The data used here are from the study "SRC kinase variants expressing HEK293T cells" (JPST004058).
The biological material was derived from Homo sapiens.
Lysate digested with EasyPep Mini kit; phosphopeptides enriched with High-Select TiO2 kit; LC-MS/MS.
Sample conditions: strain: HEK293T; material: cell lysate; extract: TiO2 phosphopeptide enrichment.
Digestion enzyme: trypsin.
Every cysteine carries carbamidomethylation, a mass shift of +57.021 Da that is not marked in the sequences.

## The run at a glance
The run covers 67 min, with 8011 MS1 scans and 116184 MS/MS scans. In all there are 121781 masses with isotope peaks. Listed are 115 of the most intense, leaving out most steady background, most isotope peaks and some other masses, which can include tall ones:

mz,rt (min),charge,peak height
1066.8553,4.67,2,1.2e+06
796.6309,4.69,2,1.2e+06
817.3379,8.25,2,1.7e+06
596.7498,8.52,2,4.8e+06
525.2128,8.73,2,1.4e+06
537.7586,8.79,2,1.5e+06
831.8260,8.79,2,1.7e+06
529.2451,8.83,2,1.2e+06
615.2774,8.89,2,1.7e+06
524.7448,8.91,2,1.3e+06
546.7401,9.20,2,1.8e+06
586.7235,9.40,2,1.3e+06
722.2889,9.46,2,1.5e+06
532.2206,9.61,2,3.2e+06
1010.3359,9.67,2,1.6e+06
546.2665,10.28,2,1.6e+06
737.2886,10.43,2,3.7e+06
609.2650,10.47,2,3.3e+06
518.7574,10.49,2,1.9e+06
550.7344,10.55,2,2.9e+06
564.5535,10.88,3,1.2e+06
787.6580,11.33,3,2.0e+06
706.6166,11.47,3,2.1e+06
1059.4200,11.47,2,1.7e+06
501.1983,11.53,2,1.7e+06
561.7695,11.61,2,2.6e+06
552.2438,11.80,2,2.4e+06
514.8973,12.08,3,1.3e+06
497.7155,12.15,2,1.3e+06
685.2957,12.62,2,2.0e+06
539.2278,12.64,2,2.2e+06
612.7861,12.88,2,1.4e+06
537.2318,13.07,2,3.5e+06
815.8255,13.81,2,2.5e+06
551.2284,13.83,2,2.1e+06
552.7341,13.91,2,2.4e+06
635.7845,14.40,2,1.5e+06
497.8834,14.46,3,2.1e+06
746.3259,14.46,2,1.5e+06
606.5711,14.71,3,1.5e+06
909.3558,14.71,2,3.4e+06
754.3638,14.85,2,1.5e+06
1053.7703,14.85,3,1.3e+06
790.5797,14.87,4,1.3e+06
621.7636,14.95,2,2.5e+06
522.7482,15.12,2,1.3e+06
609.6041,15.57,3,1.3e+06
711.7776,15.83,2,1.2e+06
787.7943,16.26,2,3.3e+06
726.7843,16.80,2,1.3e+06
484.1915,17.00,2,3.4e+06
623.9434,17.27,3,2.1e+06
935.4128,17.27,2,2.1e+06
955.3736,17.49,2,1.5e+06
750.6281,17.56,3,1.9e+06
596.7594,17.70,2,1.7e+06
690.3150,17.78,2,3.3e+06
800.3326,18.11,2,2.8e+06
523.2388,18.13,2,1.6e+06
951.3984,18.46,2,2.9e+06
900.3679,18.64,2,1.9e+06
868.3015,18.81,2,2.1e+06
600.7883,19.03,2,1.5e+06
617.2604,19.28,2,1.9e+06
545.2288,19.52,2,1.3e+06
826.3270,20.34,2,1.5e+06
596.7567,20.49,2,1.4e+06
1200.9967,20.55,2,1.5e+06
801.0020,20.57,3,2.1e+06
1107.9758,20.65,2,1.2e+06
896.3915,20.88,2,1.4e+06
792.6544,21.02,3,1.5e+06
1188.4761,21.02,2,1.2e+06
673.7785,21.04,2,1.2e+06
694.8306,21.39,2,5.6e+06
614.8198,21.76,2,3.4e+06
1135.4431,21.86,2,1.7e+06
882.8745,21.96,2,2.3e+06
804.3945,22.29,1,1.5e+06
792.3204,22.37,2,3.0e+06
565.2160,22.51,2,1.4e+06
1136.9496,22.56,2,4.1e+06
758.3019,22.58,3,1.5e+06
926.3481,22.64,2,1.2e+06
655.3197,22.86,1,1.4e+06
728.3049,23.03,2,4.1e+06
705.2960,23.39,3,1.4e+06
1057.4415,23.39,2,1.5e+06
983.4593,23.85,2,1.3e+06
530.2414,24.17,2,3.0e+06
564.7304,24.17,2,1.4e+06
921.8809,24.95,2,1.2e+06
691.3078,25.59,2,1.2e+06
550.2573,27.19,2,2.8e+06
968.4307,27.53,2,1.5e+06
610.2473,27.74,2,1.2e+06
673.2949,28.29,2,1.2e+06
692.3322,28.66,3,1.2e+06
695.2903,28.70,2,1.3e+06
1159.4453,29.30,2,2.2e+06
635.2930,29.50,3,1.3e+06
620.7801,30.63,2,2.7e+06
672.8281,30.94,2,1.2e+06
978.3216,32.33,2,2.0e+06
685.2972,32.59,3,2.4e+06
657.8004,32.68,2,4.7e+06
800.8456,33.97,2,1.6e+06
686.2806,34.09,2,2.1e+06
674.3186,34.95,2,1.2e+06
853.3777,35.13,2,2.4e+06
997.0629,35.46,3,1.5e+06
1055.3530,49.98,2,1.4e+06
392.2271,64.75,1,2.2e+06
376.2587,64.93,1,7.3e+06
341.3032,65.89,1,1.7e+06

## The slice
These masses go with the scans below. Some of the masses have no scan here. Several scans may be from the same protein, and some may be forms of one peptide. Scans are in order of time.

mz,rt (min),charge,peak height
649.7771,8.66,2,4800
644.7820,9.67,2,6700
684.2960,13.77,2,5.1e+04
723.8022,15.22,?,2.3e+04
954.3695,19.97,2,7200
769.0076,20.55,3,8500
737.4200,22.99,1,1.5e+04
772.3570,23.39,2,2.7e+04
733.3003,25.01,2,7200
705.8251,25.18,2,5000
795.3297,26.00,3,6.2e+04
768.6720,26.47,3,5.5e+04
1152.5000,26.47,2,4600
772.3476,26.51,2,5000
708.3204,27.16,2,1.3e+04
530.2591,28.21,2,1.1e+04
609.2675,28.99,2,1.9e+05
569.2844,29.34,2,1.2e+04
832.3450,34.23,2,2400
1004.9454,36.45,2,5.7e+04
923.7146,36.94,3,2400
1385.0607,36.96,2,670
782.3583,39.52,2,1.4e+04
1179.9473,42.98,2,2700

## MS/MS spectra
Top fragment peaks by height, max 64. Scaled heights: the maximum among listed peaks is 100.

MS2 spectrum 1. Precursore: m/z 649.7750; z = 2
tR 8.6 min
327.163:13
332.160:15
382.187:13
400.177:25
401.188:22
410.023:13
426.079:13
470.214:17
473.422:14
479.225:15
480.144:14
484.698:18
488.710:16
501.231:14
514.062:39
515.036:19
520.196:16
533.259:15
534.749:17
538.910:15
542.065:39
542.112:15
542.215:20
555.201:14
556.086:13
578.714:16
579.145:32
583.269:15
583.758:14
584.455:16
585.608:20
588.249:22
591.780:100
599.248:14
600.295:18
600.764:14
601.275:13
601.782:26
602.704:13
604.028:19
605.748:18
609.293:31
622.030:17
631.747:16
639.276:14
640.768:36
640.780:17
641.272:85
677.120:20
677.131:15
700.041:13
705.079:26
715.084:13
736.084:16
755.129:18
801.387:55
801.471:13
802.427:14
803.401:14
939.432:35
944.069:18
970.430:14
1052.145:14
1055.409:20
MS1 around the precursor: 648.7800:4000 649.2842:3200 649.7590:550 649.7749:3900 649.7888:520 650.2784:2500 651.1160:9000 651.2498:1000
Marked peaks: 801.387 is y(7); 484.698 is y(8)²⁺ +S[Phospho]; 1055.409 is y(9) +S; 479.225 is y(9)-H3PO4²⁺; 605.748 is y(11)-NH3²⁺; 400.177 is b(5)-H3PO4; 480.144 is b(5)-H2O; 640.768 is precursor-H2O²⁺
Top hit: ATASS[Phospho]PTQQDGR
Confidence in the match: moderate, 80%
Lower-ranked matches: ATAS[Phospho]SPTQQDGR, very low, 10%
The peaks do not settle the modification site.
Protein: Centrosome-associated protein CEP250 (CEP250, Q9BV73)

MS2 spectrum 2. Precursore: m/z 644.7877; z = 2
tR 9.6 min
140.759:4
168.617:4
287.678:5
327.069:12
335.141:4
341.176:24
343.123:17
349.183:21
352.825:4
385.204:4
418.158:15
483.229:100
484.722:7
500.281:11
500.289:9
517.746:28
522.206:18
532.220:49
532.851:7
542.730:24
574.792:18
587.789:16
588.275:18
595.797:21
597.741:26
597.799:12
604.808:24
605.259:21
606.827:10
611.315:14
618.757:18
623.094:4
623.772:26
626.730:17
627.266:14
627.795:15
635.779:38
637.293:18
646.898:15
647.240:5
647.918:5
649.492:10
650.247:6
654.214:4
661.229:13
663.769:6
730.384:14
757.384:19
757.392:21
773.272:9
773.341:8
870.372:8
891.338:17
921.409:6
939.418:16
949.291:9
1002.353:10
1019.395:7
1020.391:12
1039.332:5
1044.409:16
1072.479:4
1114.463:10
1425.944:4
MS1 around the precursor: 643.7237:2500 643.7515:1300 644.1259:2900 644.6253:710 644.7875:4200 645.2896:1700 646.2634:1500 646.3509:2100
Marked peaks: 661.229 is y(4); 1019.395 is y(7) +ETQ; 500.281 is b(4); 757.384 is b(6) +QE; 1114.463 is b(8) +Y[Phospho]N; 1002.353 is y(7)-NH3; 611.315 is b(5)-NH3; 595.797 is precursor-H3PO4²⁺; 635.779 is precursor-H2O²⁺
Top hit: LRETQEY[Phospho]NR
Confidence in the match: very high, 98%
Lower-ranked matches: none
Protein: Centrosome-associated protein CEP250 (CEP250, Q9BV73)

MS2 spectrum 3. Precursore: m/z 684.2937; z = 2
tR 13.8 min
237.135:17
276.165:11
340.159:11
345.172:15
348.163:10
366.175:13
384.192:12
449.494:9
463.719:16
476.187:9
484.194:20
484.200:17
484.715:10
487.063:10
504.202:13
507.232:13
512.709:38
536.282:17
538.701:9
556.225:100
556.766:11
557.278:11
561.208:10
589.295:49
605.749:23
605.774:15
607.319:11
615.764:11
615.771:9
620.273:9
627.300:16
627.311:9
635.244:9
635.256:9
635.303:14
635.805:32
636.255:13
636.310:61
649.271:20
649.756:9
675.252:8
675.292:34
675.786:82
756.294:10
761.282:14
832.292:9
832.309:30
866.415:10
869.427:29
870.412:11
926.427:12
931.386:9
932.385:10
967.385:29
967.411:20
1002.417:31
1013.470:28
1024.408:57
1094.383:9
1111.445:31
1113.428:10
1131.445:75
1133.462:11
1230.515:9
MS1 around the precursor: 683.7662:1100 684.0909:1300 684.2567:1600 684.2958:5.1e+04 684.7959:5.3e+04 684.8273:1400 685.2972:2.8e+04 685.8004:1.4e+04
Marked peaks: 761.282 is y(4); 832.309 is y(5) +A; 931.386 is y(6) +V; 1002.417 is y(7) +A; 1131.445 is y(8) +E; 1230.515 is y(9) +V; 615.764 is y(9)²⁺; 237.135 is b(2) +HV; 366.175 is b(3) +E; 536.282 is b(5) +AV; 607.319 is b(6) +A; 1113.428 is y(8)-H2O; 348.163 is b(3)-H2O; 635.303 is precursor-H3PO4²⁺; 675.292 is precursor-H2O²⁺; 675.786 is precursor-NH3²⁺; 932.385 is y(6)+i
Top hit: HVEAVAY[Phospho]Y[Phospho]KK
Confidence in the match: very high, 99%
Lower-ranked matches: none
Protein: Small glutamine-rich tetratricopeptide repeat-containing protein alpha (SGTA, O43765)

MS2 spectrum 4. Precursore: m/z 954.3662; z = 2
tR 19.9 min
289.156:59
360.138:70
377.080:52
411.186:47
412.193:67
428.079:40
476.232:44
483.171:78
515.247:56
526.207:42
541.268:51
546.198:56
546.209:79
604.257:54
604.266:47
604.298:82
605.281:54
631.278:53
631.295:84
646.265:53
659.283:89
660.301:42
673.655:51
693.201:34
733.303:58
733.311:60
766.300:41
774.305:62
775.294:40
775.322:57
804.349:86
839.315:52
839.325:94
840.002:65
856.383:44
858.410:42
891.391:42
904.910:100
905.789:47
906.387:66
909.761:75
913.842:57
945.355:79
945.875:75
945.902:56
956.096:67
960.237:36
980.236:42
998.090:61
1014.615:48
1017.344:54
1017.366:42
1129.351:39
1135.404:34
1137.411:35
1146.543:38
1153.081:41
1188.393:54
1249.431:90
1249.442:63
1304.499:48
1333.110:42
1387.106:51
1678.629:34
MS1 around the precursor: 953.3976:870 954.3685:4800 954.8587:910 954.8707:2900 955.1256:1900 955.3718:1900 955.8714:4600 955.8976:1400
Marked peaks: 289.156 is y(2) +NR; 604.266 is y(5) +EGE; 733.311 is y(6) +E; 804.349 is y(7) +A; 891.391 is y(8) +S; 1249.442 is y(10) +DY[Phospho]; 839.315 is y(14)²⁺; 360.138 is b(3) +TEE; 546.209 is b(5) +GE; 659.283 is b(6) +I; 774.305 is b(7) +D; 1017.344 is b(8) +Y[Phospho]; 631.295 is a(6); 945.355 is precursor-H2O²⁺
Top hit: TEEGEIDY[Phospho]SAEEGENR
Confidence in the match: very high, 98%
Lower-ranked matches: none
Protein: Heterogeneous nuclear ribonucleoprotein L-like (HNRNPLL, Q8WVV9)

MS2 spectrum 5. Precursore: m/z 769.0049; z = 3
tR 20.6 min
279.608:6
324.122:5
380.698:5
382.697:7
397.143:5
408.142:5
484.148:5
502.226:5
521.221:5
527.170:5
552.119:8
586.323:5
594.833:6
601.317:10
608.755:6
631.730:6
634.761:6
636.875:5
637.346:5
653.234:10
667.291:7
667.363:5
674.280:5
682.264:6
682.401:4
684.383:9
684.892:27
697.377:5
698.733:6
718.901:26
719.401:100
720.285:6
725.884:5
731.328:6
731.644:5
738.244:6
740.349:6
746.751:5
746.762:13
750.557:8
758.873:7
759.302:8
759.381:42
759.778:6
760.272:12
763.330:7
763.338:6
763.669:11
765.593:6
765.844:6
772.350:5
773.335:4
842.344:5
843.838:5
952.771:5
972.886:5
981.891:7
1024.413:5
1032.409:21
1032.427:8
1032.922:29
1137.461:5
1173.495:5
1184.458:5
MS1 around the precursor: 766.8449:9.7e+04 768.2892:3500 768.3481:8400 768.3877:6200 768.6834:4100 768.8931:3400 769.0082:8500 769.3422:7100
Marked peaks: 981.891 is y(16)²⁺; 1032.409 is y(17)²⁺ +T; 601.317 is b(5); 773.335 is b(13)²⁺; 843.838 is y(14)-H2O²⁺; 972.886 is y(16)-H2O²⁺; 763.330 is precursor-NH3³⁺; 763.669 is precursor-NH3³⁺+i
Top hit: LKTEEGEIDY[Phospho]SAEEGENRR
Confidence in the match: low, 55%
Lower-ranked matches: anything else, low, 45%
Protein: Heterogeneous nuclear ribonucleoprotein L-like (HNRNPLL, Q8WVV9), if the peptide is right

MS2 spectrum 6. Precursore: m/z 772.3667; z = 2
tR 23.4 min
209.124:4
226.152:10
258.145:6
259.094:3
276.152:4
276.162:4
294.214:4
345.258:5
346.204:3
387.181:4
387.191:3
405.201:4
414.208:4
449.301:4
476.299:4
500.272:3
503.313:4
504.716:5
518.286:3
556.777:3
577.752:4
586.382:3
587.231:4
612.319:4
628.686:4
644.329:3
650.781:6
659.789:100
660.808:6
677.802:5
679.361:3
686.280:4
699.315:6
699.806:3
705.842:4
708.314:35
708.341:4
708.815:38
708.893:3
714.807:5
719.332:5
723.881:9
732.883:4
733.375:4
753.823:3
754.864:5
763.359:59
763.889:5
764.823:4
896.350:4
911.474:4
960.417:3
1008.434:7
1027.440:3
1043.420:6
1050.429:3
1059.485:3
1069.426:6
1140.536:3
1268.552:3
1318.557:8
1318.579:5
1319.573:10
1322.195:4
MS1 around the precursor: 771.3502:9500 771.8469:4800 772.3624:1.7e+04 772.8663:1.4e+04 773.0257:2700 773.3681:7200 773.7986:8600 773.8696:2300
Marked peaks: 276.152 is y(2) +EK; 405.201 is y(3) +E; 518.286 is y(4) +L; 1318.579 is y(10); 659.789 is y(10)²⁺; 708.314 is y(11)²⁺ +P; 226.152 is b(2) +KP; 476.299 is b(4) +HI; 719.332 is b(5) +Y[Phospho]; 1268.552 is b(10); 699.315 is b(11)²⁺ +E; 258.145 is y(2)-H2O; 387.191 is y(3)-H2O; 500.272 is y(4)-H2O; 644.329 is y(6)-H2O; 1050.429 is y(8)-H2O; 650.781 is y(10)-H2O²⁺; 699.806 is y(11)-NH3²⁺; 1008.434 is b(8)-H2O; 504.716 is b(8)-H2O²⁺; 763.359 is precursor-H2O²⁺; 259.094 is int EE; 708.815 is y(11)²⁺+i
Top hit: KPHIY[Phospho]YGSLEEK
Confidence in the match: very high, 98%
Lower-ranked matches: none
Protein: U4/U6 small nuclear ribonucleoprotein Prp4 (PRPF4, O43172)

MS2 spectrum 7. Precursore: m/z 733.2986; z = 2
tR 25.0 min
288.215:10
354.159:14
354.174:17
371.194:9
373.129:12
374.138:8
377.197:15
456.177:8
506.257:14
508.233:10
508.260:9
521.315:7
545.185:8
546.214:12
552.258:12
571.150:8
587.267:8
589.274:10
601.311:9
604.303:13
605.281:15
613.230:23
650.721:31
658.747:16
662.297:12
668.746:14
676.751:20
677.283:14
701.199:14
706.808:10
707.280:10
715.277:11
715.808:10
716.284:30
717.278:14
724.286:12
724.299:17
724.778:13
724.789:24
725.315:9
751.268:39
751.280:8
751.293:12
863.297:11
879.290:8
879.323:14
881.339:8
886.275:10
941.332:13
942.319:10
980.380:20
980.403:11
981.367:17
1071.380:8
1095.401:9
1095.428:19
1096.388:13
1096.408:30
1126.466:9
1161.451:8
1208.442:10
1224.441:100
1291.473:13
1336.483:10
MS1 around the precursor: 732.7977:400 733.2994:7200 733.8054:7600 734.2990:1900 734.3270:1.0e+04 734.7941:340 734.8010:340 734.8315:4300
Marked peaks: 377.197 is y(3) +AMR; 508.233 is y(4) +M; 751.268 is y(5) +Y[Phospho]; 879.323 is y(6) +Q; 980.380 is y(7) +T; 1095.401 is y(8) +D; 1224.441 is y(9) +E; 676.751 is y(10)²⁺ +Q; 371.194 is b(3) +LQE; 587.267 is b(5) +DT; 1291.473 is b(10); 941.332 is b(7)-NH3; 1071.380 is b(8)-H2O; 724.286 is precursor-H2O²⁺; 724.778 is precursor-NH3²⁺
Top hit: LQEDTQY[Phospho]MAMR
Confidence in the match: very high, 99%
Lower-ranked matches: none
Protein: DNA-binding protein RFX2 (RFX2, P48378)

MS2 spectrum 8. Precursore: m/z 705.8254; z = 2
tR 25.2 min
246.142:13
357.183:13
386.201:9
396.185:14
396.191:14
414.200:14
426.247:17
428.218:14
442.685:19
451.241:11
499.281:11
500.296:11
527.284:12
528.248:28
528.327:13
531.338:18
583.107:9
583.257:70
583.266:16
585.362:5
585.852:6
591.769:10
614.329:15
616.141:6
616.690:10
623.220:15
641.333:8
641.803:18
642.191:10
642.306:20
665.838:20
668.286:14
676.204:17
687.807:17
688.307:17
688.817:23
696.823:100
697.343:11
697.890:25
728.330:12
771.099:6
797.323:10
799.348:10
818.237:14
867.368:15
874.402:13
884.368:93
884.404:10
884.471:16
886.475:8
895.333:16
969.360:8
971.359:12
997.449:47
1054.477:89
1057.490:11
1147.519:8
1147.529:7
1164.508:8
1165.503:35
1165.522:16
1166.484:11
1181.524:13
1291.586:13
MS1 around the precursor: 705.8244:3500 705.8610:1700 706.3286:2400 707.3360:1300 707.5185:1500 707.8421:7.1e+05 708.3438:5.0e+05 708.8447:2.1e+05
Marked peaks: 668.286 is y(4); 797.323 is y(5) +E; 884.368 is y(6) +S; 442.685 is y(6)²⁺; 997.449 is y(7) +I; 1054.477 is y(8) +G; 591.769 is y(9)²⁺ +Q; 357.183 is b(3) +EVQ; 414.200 is b(4) +G; 527.284 is b(5) +I; 1164.508 is y(9)-H2O; 1165.503 is y(9)-NH3; 583.257 is y(9)-NH3²⁺; 396.185 is b(4)-H2O; 386.201 is a(4); 696.823 is precursor-H2O²⁺; 623.220 is int EHY[Phospho]L
Top hit: EVQGISEHY[Phospho]LR
Confidence in the match: very high, 99%
Lower-ranked matches: none
Protein: 5'-3' exoribonuclease 1 (XRN1, Q8IZH2)

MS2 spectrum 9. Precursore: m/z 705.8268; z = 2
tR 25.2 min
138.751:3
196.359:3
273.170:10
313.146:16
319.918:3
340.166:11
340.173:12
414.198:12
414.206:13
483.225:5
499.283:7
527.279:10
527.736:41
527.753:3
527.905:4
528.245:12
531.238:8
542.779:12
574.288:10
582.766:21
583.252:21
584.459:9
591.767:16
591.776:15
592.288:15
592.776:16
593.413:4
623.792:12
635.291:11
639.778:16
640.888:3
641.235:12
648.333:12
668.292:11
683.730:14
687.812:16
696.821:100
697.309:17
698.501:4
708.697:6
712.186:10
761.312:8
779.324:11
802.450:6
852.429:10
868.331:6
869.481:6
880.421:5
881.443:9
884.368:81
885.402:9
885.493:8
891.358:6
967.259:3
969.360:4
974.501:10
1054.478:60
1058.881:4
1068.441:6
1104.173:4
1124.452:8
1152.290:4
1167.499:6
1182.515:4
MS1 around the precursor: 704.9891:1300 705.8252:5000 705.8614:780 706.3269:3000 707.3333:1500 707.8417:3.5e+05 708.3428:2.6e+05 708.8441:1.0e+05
Same precursor as scan 8 and at about the same time. The peaks in common include scan 8's b(4), b(5), y(4), y(6), y(8) and y(9)²⁺.
Marked peaks: 531.238 is y(3) +Y[Phospho]LR; 668.292 is y(4) +H; 884.368 is y(6) +SE; 1054.478 is y(8) +GI; 527.736 is y(8)²⁺; 1182.515 is y(9) +Q; 591.767 is y(9)²⁺; 414.198 is b(4); 527.279 is b(5) +I; 880.421 is b(8) +SEH; 779.324 is y(5)-H2O; 582.766 is y(9)-H2O²⁺; 583.252 is y(9)-NH3²⁺; 696.821 is precursor-H2O²⁺; 697.309 is precursor-NH3²⁺
Top hit: EVQGISEHY[Phospho]LR
Confidence in the match: very high, 99%
Lower-ranked matches: none
Protein: 5'-3' exoribonuclease 1 (XRN1, Q8IZH2)

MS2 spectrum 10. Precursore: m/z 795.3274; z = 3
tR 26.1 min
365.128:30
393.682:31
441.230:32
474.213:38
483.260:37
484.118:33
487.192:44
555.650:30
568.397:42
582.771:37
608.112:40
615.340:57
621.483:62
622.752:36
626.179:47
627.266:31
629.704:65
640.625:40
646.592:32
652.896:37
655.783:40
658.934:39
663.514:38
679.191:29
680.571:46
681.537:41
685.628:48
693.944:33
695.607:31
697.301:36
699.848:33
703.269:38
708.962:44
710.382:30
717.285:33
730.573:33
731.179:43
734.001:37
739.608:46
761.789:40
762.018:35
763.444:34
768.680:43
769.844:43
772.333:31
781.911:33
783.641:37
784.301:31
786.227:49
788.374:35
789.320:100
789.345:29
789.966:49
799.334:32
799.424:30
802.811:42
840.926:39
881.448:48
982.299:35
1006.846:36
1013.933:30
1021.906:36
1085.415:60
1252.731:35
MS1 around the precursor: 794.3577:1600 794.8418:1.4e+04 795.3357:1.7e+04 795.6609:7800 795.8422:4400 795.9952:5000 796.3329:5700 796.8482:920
Marked peaks: 615.340 is y(6); 881.448 is y(8) +HE; 441.230 is y(8)²⁺; 655.783 is y(10)²⁺ +WY[Phospho]; 474.213 is b(4); 487.192 is b(7)²⁺ +Y[Phospho]QQ; 697.301 is y(11)-H2O²⁺; 789.320 is precursor-H2O³⁺
Top hit: SKEEY[Phospho]QQTWY[Phospho]HEGPNSLK
Confidence in the match: moderate, 65%
Lower-ranked matches: S[Phospho]KEEYQQTWY[Phospho]HEGPNSLK, very low, 20%; SKEEYQQT[Phospho]WY[Phospho]HEGPNSLK, very low, 5%
The peaks do not settle the modification site.
Protein: U4/U6 small nuclear ribonucleoprotein Prp4 (PRPF4, O43172)

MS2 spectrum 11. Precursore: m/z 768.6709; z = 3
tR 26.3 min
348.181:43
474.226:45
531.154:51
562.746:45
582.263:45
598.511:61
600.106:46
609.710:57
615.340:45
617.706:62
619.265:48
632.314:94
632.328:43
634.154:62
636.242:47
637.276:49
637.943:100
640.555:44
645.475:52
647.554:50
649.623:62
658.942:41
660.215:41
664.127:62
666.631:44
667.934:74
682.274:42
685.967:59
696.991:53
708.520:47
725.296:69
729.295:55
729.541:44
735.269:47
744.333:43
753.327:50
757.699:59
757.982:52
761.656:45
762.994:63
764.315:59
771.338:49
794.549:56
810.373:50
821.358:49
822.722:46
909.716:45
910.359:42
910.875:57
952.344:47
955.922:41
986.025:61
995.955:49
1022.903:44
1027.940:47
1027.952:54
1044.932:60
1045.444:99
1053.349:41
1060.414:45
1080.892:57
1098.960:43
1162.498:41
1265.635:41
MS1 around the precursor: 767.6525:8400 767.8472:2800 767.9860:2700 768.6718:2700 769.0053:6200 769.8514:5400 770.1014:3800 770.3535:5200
Marked peaks: 615.340 is y(6); 562.746 is y(9)²⁺ +Y[Phospho]HE; 1044.932 is y(16)²⁺; 474.226 is b(4); 637.276 is b(5) +Y; 1022.903 is b(16)²⁺; 619.265 is b(5)-H2O; 1162.498 is b(9)-H2O; 582.263 is b(9)-NH3²⁺; 762.994 is precursor-NH3³⁺
Top hit: SKEEYQQTWY[Phospho]HEGPNSLK
Confidence in the match: high, 90%
Lower-ranked matches: none
Protein: U4/U6 small nuclear ribonucleoprotein Prp4 (PRPF4, O43172)

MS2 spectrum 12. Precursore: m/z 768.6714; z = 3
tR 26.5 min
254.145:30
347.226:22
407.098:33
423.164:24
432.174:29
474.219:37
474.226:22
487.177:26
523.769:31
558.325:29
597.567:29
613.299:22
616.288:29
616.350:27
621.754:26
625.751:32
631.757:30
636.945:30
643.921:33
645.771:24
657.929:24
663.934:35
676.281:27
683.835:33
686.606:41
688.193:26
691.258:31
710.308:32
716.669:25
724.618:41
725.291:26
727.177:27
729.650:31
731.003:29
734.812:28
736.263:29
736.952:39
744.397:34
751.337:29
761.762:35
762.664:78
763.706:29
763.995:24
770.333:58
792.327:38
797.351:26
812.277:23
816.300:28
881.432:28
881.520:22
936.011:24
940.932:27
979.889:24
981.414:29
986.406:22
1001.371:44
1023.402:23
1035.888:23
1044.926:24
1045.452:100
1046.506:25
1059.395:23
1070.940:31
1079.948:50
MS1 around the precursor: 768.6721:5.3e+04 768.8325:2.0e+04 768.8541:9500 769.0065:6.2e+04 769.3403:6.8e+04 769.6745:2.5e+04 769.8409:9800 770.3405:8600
Marked peaks: 347.226 is y(3) +SLK; 558.325 is y(5) +PN; 744.397 is y(7) +EG; 881.432 is y(8) +H; 770.333 is y(12)²⁺; 1044.926 is y(16)²⁺; 474.219 is b(4); 1070.940 is b(17)-NH3²⁺; 762.664 is precursor-H2O³⁺
Top hit: SKEEYQQTWY[Phospho]HEGPNSLK
Confidence in the match: high, 85%
Lower-ranked matches: anything else, very low, 15%
Protein: U4/U6 small nuclear ribonucleoprotein Prp4 (PRPF4, O43172)

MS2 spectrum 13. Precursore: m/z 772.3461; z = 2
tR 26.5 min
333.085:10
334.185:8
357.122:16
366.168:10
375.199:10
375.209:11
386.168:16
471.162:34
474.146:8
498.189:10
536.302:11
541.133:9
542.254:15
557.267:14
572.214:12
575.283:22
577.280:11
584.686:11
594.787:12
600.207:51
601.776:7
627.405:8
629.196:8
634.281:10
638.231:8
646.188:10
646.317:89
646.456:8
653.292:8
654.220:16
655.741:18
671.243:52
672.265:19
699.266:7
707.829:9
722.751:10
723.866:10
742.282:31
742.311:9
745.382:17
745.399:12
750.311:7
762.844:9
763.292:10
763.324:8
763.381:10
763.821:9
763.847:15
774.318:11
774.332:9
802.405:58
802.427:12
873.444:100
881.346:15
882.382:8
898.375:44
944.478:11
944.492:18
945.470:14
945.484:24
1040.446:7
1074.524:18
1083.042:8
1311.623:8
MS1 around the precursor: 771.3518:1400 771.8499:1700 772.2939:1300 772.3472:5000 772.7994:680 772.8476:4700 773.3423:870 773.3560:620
Marked peaks: 375.199 is y(3) +EAR; 575.283 is y(5) +AE; 646.317 is y(6) +A; 745.382 is y(7) +V; 802.405 is y(8) +G; 873.444 is y(9) +A; 944.478 is y(10) +A; 357.122 is b(2) +Y[Phospho]L; 471.162 is b(3) +N; 600.207 is b(4) +E; 671.243 is b(5) +A; 742.282 is b(6) +A; 898.375 is b(8) +GV; 1040.446 is b(10) +AA; 557.267 is y(5)-H2O; 654.220 is b(5)-NH3; 881.346 is b(8)-NH3; 572.214 is a(4); 386.168 is int NEAA
Top hit: Y[Phospho]LNEAAGVAAEEAR
Confidence in the match: very high, 99%
Lower-ranked matches: none
Protein: 5'-3' exoribonuclease 1 (XRN1, Q8IZH2)

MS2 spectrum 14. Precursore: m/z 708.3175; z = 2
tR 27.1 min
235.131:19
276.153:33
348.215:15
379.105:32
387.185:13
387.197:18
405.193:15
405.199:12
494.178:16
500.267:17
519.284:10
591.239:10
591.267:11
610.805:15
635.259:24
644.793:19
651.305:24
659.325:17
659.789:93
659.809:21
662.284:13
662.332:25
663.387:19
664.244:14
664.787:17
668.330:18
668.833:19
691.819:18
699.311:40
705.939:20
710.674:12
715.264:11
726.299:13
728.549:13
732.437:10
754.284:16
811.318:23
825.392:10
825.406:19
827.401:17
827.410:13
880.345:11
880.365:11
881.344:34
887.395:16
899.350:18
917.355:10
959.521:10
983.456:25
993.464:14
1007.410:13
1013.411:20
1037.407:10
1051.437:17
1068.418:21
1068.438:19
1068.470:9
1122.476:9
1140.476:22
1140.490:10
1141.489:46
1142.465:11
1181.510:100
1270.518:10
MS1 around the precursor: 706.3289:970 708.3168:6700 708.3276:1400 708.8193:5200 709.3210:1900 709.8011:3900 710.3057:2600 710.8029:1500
Against scan 6, the neutral mass is about 128.10 Da lighter. Shared peaks include scan 6's y(2), y(3) and y(10)²⁺. Shifted by that mass, divided by the ion's charge: scan 6's b(5) to 591.239 (b(4) here), b(10) to 1140.476 (b(9) here), b(11)²⁺ to 635.259 (b(10)²⁺ here).
Marked peaks: 276.153 is y(2) +EK; 405.199 is y(3) +E; 662.332 is y(6) +GSL; 825.392 is y(7) +Y; 1068.438 is y(8) +Y[Phospho]; 1181.510 is y(9) +I; 591.267 is y(9)²⁺; 659.789 is y(10)²⁺ +H; 591.239 is b(4); 754.284 is b(5) +Y; 811.318 is b(6) +G; 1140.476 is b(9) +SLE; 635.259 is b(10)²⁺ +E; 387.185 is y(3)-H2O; 500.267 is y(4)-H2O; 880.345 is b(7)-H2O; 1122.476 is b(9)-H2O; 726.299 is a(5); 659.325 is precursor-H3PO4²⁺; 699.311 is precursor-H2O²⁺; 494.178 is int HIY[Phospho]
Top hit: PHIY[Phospho]YGSLEEK
Confidence in the match: very high, 99%
Lower-ranked matches: none
Protein: U4/U6 small nuclear ribonucleoprotein Prp4 (PRPF4, O43172)

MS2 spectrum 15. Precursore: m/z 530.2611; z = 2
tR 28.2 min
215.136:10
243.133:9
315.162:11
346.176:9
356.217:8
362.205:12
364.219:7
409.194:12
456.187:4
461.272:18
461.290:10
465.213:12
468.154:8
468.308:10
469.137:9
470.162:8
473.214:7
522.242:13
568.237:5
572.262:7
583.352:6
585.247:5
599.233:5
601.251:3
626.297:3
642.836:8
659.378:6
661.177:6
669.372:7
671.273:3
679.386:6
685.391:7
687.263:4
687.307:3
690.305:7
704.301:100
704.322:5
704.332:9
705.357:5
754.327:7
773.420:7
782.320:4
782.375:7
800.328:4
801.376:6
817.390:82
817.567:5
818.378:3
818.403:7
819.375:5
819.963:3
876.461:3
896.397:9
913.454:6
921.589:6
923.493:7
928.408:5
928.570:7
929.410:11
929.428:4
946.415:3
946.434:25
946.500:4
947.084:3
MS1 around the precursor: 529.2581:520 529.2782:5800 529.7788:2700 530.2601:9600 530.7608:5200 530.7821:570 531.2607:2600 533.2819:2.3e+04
Marked peaks: 362.205 is y(3) +QSK; 461.272 is y(4) +V; 704.301 is y(5) +Y[Phospho]; 817.390 is y(6) +I; 409.194 is y(6)²⁺; 946.434 is y(7) +E; 243.133 is b(2) +LE; 356.217 is b(3) +I; 687.263 is y(5)-NH3; 928.408 is y(7)-H2O; 929.410 is y(7)-NH3; 465.213 is y(7)-NH3²⁺; 896.397 is b(7)-NH3; 215.136 is a(2); 456.187 is int IY[Phospho]V
Top hit: LEIY[Phospho]VQSK
Confidence in the match: very high, 99%
Lower-ranked matches: none
Protein: Isoform 3 of Ligand-dependent corepressor (LCOR, Q96JN0-3)

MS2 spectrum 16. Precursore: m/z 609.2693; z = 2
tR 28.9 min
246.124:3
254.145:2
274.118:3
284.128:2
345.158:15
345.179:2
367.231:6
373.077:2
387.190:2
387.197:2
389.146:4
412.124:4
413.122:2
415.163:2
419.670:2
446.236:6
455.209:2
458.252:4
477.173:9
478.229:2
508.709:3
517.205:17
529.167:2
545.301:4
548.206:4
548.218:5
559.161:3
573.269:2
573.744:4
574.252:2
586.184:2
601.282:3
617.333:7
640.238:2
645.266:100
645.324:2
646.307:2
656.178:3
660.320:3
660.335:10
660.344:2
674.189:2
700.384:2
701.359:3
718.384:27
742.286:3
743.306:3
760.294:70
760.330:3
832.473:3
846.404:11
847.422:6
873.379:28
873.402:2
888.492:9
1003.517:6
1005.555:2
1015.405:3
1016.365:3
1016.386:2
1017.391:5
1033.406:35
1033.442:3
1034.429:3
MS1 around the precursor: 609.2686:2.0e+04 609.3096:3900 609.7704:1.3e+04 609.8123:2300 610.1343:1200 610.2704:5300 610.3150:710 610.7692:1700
Marked peaks: 477.173 is y(3) +Y[Phospho]SK; 548.206 is y(4) +A; 645.266 is y(5) +P; 760.294 is y(6) +D; 873.379 is y(7) +I; 1033.406 is y(8) +C; 517.205 is y(8)²⁺; 573.744 is y(9)²⁺ +I; 345.158 is b(3) +AIC; 458.252 is b(4) +I; 573.269 is b(5) +D; 742.286 is y(6)-H2O; 1015.405 is y(8)-H2O; 1016.386 is y(8)-NH3; 389.146 is int CID; 412.124 is int PAY[Phospho]
Top hit: AICIDPAY[Phospho]SK
Confidence in the match: very high, 99%
Lower-ranked matches: none
Protein: Small glutamine-rich tetratricopeptide repeat-containing protein alpha (SGTA, O43765)

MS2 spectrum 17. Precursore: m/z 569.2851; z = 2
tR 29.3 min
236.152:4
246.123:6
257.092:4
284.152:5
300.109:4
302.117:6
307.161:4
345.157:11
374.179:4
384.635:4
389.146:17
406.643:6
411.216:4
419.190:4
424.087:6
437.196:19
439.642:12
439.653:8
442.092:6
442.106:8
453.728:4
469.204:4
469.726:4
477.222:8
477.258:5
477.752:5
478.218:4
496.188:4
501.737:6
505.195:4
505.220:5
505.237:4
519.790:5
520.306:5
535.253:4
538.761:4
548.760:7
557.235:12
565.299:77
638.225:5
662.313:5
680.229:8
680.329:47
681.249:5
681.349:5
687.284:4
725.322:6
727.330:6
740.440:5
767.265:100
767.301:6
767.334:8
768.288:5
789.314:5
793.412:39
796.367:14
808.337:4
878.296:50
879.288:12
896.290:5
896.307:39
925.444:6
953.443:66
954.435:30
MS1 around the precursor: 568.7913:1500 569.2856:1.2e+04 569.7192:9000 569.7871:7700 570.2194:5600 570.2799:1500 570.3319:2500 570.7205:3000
Relative to scan 16, this peptide measures about 79.97 Da lighter. The peaks in common include that scan's b(3). Moved by the same mass, divided by the ion's charge: that scan's y(5) to 565.299, y(6) to 680.329, y(7) to 793.412, y(8) to 953.443, y(8)²⁺ to 477.222.
Marked peaks: 565.299 is y(5); 680.329 is y(6) +D; 793.412 is y(7) +I; 953.443 is y(8) +C; 477.222 is y(8)²⁺; 345.157 is b(3) +AIC; 662.313 is y(6)-H2O; 419.190 is int PAYS
Top hit: AICIDPAYSK
Confidence in the match: high, 90%
Lower-ranked matches: none
Protein: Small glutamine-rich tetratricopeptide repeat-containing protein alpha (SGTA, O43765)

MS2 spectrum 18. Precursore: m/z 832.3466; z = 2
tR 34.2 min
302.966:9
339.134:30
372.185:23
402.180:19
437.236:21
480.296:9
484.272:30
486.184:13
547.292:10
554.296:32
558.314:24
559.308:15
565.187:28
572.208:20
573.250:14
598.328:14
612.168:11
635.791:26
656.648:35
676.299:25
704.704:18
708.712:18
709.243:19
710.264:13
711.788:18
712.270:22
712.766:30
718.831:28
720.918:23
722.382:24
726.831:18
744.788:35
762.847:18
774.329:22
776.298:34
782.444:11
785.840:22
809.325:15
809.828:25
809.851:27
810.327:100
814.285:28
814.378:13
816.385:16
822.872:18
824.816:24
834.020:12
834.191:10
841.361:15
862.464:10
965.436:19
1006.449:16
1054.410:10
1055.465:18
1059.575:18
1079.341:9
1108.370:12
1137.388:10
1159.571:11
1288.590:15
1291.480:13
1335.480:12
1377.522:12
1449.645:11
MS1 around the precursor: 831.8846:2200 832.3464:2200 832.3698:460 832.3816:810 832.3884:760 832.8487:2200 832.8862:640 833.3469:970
Marked peaks: -
Top hit: none found

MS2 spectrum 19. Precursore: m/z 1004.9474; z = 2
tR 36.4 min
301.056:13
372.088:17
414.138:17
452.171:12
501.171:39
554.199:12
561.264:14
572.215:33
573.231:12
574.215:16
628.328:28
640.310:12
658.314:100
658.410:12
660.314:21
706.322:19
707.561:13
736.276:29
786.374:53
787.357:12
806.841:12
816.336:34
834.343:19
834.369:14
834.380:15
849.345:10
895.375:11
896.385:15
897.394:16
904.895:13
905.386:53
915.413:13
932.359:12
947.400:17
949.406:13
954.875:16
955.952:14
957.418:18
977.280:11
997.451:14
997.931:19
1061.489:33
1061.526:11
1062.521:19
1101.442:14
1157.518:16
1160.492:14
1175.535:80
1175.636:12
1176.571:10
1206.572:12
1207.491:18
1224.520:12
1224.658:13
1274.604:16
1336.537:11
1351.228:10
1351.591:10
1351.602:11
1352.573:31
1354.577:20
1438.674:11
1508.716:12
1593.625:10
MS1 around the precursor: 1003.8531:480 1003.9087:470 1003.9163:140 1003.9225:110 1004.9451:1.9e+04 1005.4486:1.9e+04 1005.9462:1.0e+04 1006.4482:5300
Marked peaks: 561.264 is y(5); 658.314 is y(6) +P; 786.374 is y(7) +Q; 1061.489 is y(9) +FQ; 1175.535 is y(10) +N; 1274.604 is y(11) +V; 1508.716 is y(13) +AY; 904.895 is y(15)²⁺ +GY[Phospho]; 501.171 is b(4); 572.215 is b(5) +A; 834.343 is b(7) +YV; 1351.591 is b(11); 640.310 is y(6)-H2O; 897.394 is y(8)-NH3; 1157.518 is y(10)-H2O; 896.385 is y(15)-NH3²⁺; 554.199 is b(5)-H2O; 816.336 is b(7)-H2O; 955.952 is precursor-H3PO4²⁺; 301.056 is int GY[Phospho]
Top hit: SLGY[Phospho]AYVNFQQPADAER
Confidence in the match: very high, 99%
Lower-ranked matches: none
Protein: Polyadenylate-binding protein 1 (PABPC1, P11940) (or a close relative)

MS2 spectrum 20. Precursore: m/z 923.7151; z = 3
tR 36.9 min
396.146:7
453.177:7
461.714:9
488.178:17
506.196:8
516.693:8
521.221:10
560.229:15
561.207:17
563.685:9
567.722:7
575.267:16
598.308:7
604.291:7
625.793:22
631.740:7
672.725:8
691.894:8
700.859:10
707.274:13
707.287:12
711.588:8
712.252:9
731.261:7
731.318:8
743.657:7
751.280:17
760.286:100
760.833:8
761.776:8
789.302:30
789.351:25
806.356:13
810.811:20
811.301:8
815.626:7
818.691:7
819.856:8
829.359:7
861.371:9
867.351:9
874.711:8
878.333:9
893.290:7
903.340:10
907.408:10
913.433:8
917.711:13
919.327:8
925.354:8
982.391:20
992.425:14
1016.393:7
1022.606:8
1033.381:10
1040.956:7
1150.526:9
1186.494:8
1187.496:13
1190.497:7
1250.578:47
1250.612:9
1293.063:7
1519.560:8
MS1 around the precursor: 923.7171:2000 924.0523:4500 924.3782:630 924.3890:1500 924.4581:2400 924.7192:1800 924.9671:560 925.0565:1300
Marked peaks: 561.207 is y(5); 789.302 is y(7) +PM; 903.340 is y(8) +N; 516.693 is y(9)²⁺ +E; 631.740 is y(11)²⁺ +ET; 1519.560 is y(13) +PC; 760.286 is y(13)²⁺; 810.811 is y(14)²⁺ +T; 867.351 is y(15)²⁺ +L; 982.391 is y(17)²⁺ +TE; 521.221 is b(4); 707.287 is b(6) +GE; 806.356 is b(7) +V; 907.408 is b(8) +T; 1250.578 is b(11) +ELT; 751.280 is y(13)-H2O²⁺; 560.229 is b(5)-H2O; 917.711 is precursor-H2O³⁺; 488.178 is int TPCE
Top hit: EVYEGEVTELTPCETENPMGGY[Phospho]GK
Confidence in the match: very high, 99%
Lower-ranked matches: none
Protein: RuvB-like 1 (RUVBL1, Q9Y265)

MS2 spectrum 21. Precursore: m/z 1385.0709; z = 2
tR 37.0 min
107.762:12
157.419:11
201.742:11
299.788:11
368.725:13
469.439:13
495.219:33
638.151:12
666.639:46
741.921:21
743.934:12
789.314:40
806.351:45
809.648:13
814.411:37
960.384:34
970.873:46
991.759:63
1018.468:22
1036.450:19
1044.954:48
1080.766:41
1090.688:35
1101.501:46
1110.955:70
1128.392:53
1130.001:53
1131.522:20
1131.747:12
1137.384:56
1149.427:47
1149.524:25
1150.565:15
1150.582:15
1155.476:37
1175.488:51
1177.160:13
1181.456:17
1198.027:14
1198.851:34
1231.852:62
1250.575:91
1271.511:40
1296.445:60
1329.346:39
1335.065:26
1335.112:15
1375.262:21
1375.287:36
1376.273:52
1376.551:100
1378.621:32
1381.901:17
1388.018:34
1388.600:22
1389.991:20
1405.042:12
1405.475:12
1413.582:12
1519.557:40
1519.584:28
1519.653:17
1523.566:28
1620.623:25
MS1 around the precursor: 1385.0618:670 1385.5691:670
Same neutral mass as scan 20, at another charge and at about the same time. Recurring here: scan 20's b(7), b(11), y(7) and y(13).
Marked peaks: 789.314 is y(7); 1519.557 is y(13); 1620.623 is y(14) +T; 806.351 is b(7); 1036.450 is b(9) +TE; 1149.524 is b(10) +L; 1250.575 is b(11) +T; 1405.475 is y(12)-NH3; 1131.522 is b(10)-H2O; 1376.551 is precursor-NH3²⁺
Top hit: EVYEGEVTELTPCETENPMGGY[Phospho]GK
Confidence in the match: low, 55%
Lower-ranked matches: anything else, low, 45%
Protein: RuvB-like 1 (RUVBL1, Q9Y265), if the peptide is right

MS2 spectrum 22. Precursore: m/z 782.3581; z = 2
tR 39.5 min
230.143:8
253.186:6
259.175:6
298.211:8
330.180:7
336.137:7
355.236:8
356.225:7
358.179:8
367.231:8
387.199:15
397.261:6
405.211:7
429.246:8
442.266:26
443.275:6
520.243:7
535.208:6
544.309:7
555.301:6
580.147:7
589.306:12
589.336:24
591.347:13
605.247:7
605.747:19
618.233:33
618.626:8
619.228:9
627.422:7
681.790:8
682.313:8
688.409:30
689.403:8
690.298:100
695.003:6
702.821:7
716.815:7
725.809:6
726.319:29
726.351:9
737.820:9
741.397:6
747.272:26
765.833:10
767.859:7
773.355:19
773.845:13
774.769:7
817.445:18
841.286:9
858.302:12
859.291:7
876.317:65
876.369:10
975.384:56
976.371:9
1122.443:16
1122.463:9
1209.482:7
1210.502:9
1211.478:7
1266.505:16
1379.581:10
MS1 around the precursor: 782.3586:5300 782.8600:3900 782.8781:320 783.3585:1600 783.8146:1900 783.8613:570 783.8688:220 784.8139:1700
Marked peaks: 618.233 is y(4); 747.272 is y(5) +E; 876.317 is y(6) +E; 975.384 is y(7) +V; 1122.443 is y(8) +F; 1209.482 is y(9) +S; 605.247 is y(9)²⁺; 1266.505 is y(10) +G; 1379.581 is y(11) +L; 690.298 is y(11)²⁺; 725.809 is y(12)²⁺ +A; 298.211 is b(3) +LAL; 355.236 is b(4) +G; 442.266 is b(5) +S; 589.336 is b(6) +F; 688.409 is b(7) +V; 817.445 is b(8) +E; 358.179 is y(3)-NH3; 858.302 is y(6)-H2O; 859.291 is y(6)-NH3; 681.790 is y(11)-NH3²⁺; 716.815 is y(12)-H2O²⁺; 773.355 is precursor-H2O²⁺; 773.845 is precursor-NH3²⁺; 405.211 is int LGSF
Top hit: LALGSFVEEY[Phospho]NNK
Confidence in the match: very high, 99%
Lower-ranked matches: none
Protein: DDB1- and CUL4-associated factor 7 (DCAF7, P61962)

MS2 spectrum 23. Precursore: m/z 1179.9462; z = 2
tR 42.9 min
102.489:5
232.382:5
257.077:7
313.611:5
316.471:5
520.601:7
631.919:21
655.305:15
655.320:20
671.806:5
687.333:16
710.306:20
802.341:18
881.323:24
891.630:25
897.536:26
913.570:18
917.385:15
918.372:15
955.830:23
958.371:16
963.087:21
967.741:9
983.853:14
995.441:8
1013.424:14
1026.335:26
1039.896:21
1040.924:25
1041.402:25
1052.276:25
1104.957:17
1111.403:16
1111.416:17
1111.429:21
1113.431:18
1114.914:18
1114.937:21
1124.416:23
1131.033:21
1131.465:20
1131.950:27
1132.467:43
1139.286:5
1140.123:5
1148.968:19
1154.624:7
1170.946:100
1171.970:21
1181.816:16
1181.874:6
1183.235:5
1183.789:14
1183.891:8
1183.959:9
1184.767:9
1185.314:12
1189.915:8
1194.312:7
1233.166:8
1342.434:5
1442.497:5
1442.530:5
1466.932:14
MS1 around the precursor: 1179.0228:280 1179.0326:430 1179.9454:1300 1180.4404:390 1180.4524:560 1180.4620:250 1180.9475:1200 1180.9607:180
Marked peaks: 655.305 is y(6); 802.341 is y(7) +M[Oxidation]; 917.385 is y(8) +D; 1111.416 is b(9); 1442.530 is b(12) +SDE; 881.323 is b(15)²⁺ +DM[Oxidation]G; 1039.896 is b(18)²⁺ +FGL; 1113.431 is b(19)²⁺ +F; 1013.424 is b(9)-H3PO4; 1170.946 is precursor-H2O²⁺
Top hit: VEAKEES[Phospho]EESDEDM[Oxidation]GFGLFD
Confidence in the match: moderate, 75%
Lower-ranked matches: VEAKEESEES[Phospho]DEDM[Oxidation]GFGLFD, very low, 15%
The peaks do not settle the modification site.
Protein: Large ribosomal subunit protein uL10 (RPLP0, P05388) (or a close relative)

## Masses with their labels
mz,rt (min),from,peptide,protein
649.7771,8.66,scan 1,ATASS[Phospho]PTQQDGR (site uncertain),CEP250
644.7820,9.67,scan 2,LRETQEY[Phospho]NR,CEP250
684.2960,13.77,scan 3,HVEAVAY[Phospho]Y[Phospho]KK,SGTA
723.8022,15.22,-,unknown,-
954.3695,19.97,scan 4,TEEGEIDY[Phospho]SAEEGENR,HNRNPLL
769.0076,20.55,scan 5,LKTEEGEIDY[Phospho]SAEEGENRR (uncertain),"HNRNPLL, if the peptide is right"
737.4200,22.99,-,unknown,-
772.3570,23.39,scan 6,KPHIY[Phospho]YGSLEEK,PRPF4
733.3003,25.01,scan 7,LQEDTQY[Phospho]MAMR,RFX2
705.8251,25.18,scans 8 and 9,EVQGISEHY[Phospho]LR,XRN1
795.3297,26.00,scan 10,SKEEY[Phospho]QQTWY[Phospho]HEGPNSLK (site uncertain),PRPF4
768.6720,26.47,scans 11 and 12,SKEEYQQTWY[Phospho]HEGPNSLK,PRPF4
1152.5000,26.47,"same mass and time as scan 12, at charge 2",SKEEYQQTWY[Phospho]HEGPNSLK,PRPF4
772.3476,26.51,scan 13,Y[Phospho]LNEAAGVAAEEAR,XRN1
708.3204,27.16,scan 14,PHIY[Phospho]YGSLEEK,PRPF4
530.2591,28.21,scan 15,LEIY[Phospho]VQSK,LCOR
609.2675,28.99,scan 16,AICIDPAY[Phospho]SK,SGTA
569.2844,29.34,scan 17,AICIDPAYSK,SGTA
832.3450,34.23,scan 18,unknown,-
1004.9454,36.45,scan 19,SLGY[Phospho]AYVNFQQPADAER,PABPC1 (or a close relative)
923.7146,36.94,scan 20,EVYEGEVTELTPCETENPMGGY[Phospho]GK,RUVBL1
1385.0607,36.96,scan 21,EVYEGEVTELTPCETENPMGGY[Phospho]GK (uncertain),"RUVBL1, if the peptide is right"
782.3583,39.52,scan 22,LALGSFVEEY[Phospho]NNK,DCAF7
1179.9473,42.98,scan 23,VEAKEES[Phospho]EESDEDM[Oxidation]GFGLFD (site uncertain),RPLP0 (or a close relative)

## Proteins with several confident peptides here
- Scans 1 and 2: 2 peptides of Centrosome-associated protein CEP250 (CEP250, Q9BV73). These scans cover residues 1037-1045 and 2328-2339 of its 2442 residues.
- Scans 3, 16 and 17: 2 peptides of Small glutamine-rich tetratricopeptide repeat-containing protein alpha (SGTA, O43765). These scans cover residues 151-160 and 175-184 of its 313 residues.
- Scans 6, 10, 11, 12 and 14: 3 peptides of U4/U6 small nuclear ribonucleoprotein Prp4 (PRPF4, O43172). These scans cover residues 27-38 and 158-175 of its 522 residues.
- Scans 8, 9 and 13: 2 peptides of 5'-3' exoribonuclease 1 (XRN1, Q8IZH2). These scans cover residues 369-382 and 773-783 of its 1706 residues.